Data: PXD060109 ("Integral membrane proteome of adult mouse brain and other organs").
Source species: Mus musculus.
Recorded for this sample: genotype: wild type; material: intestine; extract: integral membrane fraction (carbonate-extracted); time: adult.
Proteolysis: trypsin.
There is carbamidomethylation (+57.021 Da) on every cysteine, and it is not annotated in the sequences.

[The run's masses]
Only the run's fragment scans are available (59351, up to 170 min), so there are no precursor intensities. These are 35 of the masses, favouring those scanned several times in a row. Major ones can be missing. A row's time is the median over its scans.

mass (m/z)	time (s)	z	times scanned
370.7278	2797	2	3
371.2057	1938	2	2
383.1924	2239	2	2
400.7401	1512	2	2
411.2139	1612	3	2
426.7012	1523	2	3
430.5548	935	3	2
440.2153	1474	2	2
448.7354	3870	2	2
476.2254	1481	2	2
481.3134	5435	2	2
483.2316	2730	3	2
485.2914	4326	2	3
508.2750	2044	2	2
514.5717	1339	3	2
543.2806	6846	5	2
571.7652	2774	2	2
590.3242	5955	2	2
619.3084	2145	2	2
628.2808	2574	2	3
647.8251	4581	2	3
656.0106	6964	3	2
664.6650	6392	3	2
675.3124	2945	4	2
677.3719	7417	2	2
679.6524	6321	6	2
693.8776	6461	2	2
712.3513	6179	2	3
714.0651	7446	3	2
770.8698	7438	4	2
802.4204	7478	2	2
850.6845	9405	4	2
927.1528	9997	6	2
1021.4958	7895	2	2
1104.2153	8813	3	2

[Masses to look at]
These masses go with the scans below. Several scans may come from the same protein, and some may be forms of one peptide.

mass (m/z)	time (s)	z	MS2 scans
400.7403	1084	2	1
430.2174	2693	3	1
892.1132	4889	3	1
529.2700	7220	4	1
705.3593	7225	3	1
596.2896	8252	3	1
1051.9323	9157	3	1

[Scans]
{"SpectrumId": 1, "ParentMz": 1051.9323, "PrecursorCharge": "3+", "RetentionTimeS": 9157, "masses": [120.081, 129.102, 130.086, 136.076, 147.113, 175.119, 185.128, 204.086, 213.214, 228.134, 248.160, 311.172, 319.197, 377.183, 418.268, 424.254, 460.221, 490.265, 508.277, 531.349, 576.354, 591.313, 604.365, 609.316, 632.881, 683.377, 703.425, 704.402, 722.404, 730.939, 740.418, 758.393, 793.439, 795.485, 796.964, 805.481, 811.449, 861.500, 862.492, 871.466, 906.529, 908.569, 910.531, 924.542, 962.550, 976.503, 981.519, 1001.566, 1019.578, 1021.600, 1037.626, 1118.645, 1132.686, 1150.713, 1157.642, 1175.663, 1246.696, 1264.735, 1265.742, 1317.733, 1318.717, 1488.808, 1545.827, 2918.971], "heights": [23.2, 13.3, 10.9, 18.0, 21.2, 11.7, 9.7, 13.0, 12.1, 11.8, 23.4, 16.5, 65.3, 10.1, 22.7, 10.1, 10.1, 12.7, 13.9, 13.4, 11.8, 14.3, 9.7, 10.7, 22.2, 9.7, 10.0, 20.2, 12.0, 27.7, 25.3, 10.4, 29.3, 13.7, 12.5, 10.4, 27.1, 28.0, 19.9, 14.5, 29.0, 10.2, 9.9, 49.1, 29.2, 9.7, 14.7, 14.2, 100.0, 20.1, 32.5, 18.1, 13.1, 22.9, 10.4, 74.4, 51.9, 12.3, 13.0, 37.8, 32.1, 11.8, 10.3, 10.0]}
Explained peaks: y11 (1019.58) | y13 (1175.66) | y3 (319.20) | y14 (1246.70) | b9 (924.54) | y15 (1317.73) | b10 (1037.63) | b8-18 (793.44) | y10 (962.55) | b9-18 (906.53) | y9 (861.50) | b8 (811.45) | b7 (740.42) | y2 (248.16) | b11 (1150.71) | y4 (418.27) | y1 (147.11) | y12 (1118.65) | y11-18 (1001.57) | b5-18 (508.28) | y5 (531.35) | y1-18 (129.10) | b11-18 (1132.69) | b13+i (1265.74) | b13 (1264.74) | b7-18 (722.40) | int LGG (228.13) | y1-17 (130.09) | b6-18 (609.32) | y13-18 (1157.64) | y7 (703.43) | int LA (185.13)
Ranked matches: {"EPVSLTLALLLGGLTMGGIAAGVGTGTTALVATK": "99%"}

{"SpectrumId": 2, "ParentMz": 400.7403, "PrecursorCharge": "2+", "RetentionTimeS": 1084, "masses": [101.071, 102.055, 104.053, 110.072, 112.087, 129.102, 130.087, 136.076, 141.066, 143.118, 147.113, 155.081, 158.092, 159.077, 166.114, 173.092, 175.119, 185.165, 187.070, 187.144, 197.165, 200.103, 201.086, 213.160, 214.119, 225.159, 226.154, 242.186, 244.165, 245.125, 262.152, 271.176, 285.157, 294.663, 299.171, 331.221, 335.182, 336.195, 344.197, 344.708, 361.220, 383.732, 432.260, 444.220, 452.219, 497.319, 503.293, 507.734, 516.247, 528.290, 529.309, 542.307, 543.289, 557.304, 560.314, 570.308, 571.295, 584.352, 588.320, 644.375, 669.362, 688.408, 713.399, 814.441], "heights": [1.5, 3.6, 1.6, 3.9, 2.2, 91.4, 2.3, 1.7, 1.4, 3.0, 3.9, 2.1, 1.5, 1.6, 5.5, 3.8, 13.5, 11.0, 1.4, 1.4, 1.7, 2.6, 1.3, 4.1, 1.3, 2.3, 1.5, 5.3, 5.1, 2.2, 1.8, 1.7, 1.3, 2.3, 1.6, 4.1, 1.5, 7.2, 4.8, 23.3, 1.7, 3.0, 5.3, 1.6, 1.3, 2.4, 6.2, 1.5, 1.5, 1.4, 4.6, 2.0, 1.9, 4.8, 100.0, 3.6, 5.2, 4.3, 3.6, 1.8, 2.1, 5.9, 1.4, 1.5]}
Explained peaks: y1 (175.12) | a2 (185.17) | y5-17 (571.30) | y6^2 (344.20) | b2 (213.16) | y2 (331.22) | y5-18 (570.31) | y5 (588.32) | y5^2 (294.66) | Imm-R-17 (112.09) | y1-17 (158.09)
Ranked matches: {"LVAADRR": "90%"}

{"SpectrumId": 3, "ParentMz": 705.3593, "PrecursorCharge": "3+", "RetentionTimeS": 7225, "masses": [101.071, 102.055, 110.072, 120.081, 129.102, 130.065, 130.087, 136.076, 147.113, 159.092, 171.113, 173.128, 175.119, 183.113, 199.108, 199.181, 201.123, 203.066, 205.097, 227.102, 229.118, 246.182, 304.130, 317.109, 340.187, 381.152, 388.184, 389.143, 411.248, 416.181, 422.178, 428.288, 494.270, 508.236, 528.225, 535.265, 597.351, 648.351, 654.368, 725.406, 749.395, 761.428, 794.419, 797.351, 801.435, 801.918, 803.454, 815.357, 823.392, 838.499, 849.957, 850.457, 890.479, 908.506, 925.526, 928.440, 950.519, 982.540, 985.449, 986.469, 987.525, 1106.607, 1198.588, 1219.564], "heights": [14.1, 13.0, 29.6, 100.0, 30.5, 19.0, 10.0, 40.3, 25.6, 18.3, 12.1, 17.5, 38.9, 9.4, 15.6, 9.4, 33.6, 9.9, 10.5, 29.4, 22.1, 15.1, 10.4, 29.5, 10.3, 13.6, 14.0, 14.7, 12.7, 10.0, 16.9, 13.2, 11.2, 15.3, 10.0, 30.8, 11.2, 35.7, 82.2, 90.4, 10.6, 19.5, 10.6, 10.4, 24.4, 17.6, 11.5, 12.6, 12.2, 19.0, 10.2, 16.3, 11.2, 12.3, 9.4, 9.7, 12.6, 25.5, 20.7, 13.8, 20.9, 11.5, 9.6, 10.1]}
Explained peaks: Imm-F (120.08) | y7 (725.41) | y6 (654.37) | y1 (175.12) | int SL (201.12) | Imm-H (110.07) | y10 (982.54) | b8 (985.45) | y8 (838.50) | Imm-W (159.09) | int SL-28 (173.13) | b3 (381.15) | Imm-E (102.06) | y3 (411.25) | b6 (815.36) | y9-17 (908.51) | int LG (171.11) | y5 (597.35) | int GF (205.10) | b6-18 (797.35) | b4 (528.23) | b7 (928.44) | y9 (925.53) | int SL-18 (183.11)
Ranked matches: {"NEHFWTLGFGSLAGSVHVR": "99%"}

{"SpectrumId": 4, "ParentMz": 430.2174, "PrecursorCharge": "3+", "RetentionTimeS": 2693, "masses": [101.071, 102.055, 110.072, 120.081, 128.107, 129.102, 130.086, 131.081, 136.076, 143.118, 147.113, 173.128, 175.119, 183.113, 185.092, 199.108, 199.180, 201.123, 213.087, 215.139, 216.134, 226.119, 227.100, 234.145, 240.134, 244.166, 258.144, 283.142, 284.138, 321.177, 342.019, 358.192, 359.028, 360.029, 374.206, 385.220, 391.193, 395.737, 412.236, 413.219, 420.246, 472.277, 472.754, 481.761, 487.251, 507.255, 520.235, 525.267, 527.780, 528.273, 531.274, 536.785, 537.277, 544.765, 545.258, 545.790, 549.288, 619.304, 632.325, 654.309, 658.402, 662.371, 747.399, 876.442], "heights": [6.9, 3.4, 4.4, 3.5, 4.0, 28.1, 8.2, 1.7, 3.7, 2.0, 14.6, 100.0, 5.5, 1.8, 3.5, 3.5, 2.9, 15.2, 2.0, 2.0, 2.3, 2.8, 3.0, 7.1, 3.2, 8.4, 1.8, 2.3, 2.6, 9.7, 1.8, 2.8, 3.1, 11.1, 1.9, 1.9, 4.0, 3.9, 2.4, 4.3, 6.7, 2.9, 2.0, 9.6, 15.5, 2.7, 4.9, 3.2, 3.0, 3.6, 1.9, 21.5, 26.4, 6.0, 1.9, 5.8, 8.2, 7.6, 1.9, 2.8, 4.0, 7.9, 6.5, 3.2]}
Explained peaks: a2 (173.13) | y8^2 (487.25) | b2 (201.12) | y5 (619.30) | y6 (747.40) | y9^2 (544.77) | y4 (520.24) | y3 (391.19) | Imm-E (102.06) | y7 (876.44) | y6^2 (374.21) | b2-18 (183.11)
Ranked matches: {"SIDPEKVESRE": "99%"}
Likely co-fragmented peptide: SLQGDKLEVSSK, 3+, precursor 430.90. Ions: y1 (147.11) | y2 (234.15) | y3 (321.18) | y4 (420.25) | y5 (549.29) | y6 (662.37)

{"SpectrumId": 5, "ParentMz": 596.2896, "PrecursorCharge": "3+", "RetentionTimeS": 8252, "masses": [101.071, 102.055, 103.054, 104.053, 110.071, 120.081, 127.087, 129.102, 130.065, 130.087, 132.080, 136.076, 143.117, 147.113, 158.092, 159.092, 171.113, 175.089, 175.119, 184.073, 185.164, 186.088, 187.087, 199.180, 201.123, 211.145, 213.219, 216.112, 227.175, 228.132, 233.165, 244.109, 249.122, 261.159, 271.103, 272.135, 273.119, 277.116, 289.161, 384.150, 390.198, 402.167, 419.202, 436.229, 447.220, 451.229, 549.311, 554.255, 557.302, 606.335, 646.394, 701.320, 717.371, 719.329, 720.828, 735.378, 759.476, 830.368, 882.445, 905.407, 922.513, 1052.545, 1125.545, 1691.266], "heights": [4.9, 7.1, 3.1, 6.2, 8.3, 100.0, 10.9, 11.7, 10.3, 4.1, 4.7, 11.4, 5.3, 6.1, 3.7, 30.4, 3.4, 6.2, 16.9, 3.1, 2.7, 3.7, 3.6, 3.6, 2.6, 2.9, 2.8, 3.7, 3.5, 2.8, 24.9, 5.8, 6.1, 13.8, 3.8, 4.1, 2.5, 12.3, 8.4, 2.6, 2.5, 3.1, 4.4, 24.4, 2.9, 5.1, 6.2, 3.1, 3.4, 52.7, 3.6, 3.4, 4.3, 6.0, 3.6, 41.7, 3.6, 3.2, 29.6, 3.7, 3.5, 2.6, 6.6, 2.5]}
Explained peaks: Imm-F (120.08) | y5 (606.34) | y6 (735.38) | Imm-W (159.09) | y7 (882.45) | a2 (233.17) | y3 (436.23) | y1 (175.12) | b2 (261.16) | int FE (277.12) | y2 (289.16) | Imm-E (102.06) | y9 (1125.55) | y4 (549.31) | int FE-28 (249.12) | b7 (719.33) | int GW (244.11) | int GL-28 (143.12) | Imm-Q (101.07) | y3-17 (419.20) | y6-18 (717.37) | y2-17 (272.14) | int GQ (186.09) | b8 (905.41) | int GW-28 (216.11) | y1-17 (158.09) | b7-18 (701.32) | int GL (171.11) | int FEGL (447.22) | b3 (390.20) | int SGQ (273.12)
Ranked matches: {"LFESGQGWFEGLFNR": "99%"}

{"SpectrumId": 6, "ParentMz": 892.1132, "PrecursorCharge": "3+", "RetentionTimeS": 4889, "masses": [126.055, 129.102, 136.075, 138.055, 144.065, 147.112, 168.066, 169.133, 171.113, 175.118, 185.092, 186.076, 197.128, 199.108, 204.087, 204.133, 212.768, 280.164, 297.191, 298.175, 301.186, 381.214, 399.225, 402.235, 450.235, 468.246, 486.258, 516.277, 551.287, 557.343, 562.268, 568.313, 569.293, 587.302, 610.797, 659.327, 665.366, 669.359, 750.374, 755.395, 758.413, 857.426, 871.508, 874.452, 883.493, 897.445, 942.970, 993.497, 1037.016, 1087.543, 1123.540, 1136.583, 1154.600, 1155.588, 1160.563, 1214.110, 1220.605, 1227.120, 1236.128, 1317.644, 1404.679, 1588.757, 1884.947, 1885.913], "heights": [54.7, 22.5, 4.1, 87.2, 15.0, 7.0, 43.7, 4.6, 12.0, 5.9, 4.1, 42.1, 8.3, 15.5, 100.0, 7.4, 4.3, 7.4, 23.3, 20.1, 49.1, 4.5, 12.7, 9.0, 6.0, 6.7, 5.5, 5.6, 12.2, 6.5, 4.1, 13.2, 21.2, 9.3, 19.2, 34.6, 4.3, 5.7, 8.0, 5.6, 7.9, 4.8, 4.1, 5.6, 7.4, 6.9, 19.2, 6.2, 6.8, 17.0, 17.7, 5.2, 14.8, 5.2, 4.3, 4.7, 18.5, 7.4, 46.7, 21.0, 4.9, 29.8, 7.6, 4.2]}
Explained peaks: HexNAc (204.09) | HexNAc fragment (138.06) | y3 (301.19) | Y0^2 (1236.13) | HexNAc-2H2O (168.07) | HexNAc-H2O (186.08) | y12^2 (659.33) | y15 (1588.76) | int PAK (297.19) | y1-18 (129.10) | b6-18 (569.29) | y12 (1317.64) | b3 (298.18) | y11^2 (610.80) | y18^2 (942.97) | y11 (1220.61) | y10 (1123.54) | y21^2 (1087.54) | b2 (199.11) | HexNAc fragment (144.07) | b12 (1154.60) | b4 (399.23) | a2 (171.11) | b6 (587.30) | y4 (402.24) | int PV (197.13) | y7 (750.37) | y18 (1884.95) | b3-18 (280.16) | y2 (204.13) | b9 (883.49) | y1 (147.11) | y8 (897.45) | y20^2 (1037.02) | b5-18 (468.25) | y19^2 (993.50) | y5 (516.28) | b8 (755.40) | b5 (486.26) | b12-18 (1136.58) | y13 (1404.68) | int PV-28 (169.13) | b4-18 (381.21) | int PS (185.09) | y10^2 (562.27)
Ranked matches: {"TPVTSTPAKPSSPPPEFSFNTPGK with O-linked sugar of composition HexNAc1 (+203.079 Da); the site is not settled": "90%"}

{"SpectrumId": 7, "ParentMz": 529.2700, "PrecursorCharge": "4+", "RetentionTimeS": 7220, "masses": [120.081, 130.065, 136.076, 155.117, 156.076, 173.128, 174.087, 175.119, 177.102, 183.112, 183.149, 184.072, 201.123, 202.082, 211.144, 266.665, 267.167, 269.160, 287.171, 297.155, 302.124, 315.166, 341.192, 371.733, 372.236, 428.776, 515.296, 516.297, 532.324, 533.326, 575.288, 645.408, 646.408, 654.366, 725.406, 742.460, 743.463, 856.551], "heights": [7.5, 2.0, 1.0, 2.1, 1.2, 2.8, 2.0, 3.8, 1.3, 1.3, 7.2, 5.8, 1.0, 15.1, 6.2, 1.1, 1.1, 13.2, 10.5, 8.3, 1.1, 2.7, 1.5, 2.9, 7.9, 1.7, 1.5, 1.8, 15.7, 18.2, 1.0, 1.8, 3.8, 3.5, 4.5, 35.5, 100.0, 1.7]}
The same neutral mass as scan 3, in a different charge state and at about the same time. The peaks in common include scan 3's y1, y6 and y7.
Explained peaks: Imm-F (120.08) | y7 (725.41) | y1 (175.12) | y6 (654.37)
Ranked matches: {"NEHFWTLGFGSLAGSVHVR": "60%"}
Likely co-fragmented peptide: GGSLPLPFLR, 2+, precursor 528.81. Ions: b3 (202.08) | b4 (315.17) | y4 (532.32) | y5 (645.41) | y6 (742.46)

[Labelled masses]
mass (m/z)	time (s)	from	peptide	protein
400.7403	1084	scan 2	LVAADRR	Slc30a6
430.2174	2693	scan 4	SIDPEKVESRE	a variant or close relative of MLV-related proviral Env polyprotein (P10404)
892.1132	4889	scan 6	TPVTSTPAKPSSPPPEFSFNTPGK with O-linked sugar of composition HexNAc1 (+203.079 Da) (unlocalised)	Slc30a6
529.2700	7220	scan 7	NEHFWTLGFGSLAGSVHVR (uncertain)	Slc30a6, if the peptide is right
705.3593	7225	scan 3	NEHFWTLGFGSLAGSVHVR	Slc30a6
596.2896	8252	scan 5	LFESGQGWFEGLFNR	MLV-related proviral Env polyprotein (P10404) (or a close relative)
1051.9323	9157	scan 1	EPVSLTLALLLGGLTMGGIAAGVGTGTTALVATK	MLV-related proviral Env polyprotein (P10404)

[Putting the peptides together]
- Scans 1, 4 and 5: 3 peptides of MLV-related proviral Env polyprotein (P10404) or of its close relatives.
- Scans 2, 3 and 6: 3 peptides of Zinc transporter 6 (Slc30a6, Q8BJM5). These scans cover residues 24-30, 284-302 and 371-394 of its 460 residues. Scan 7 may belong here too.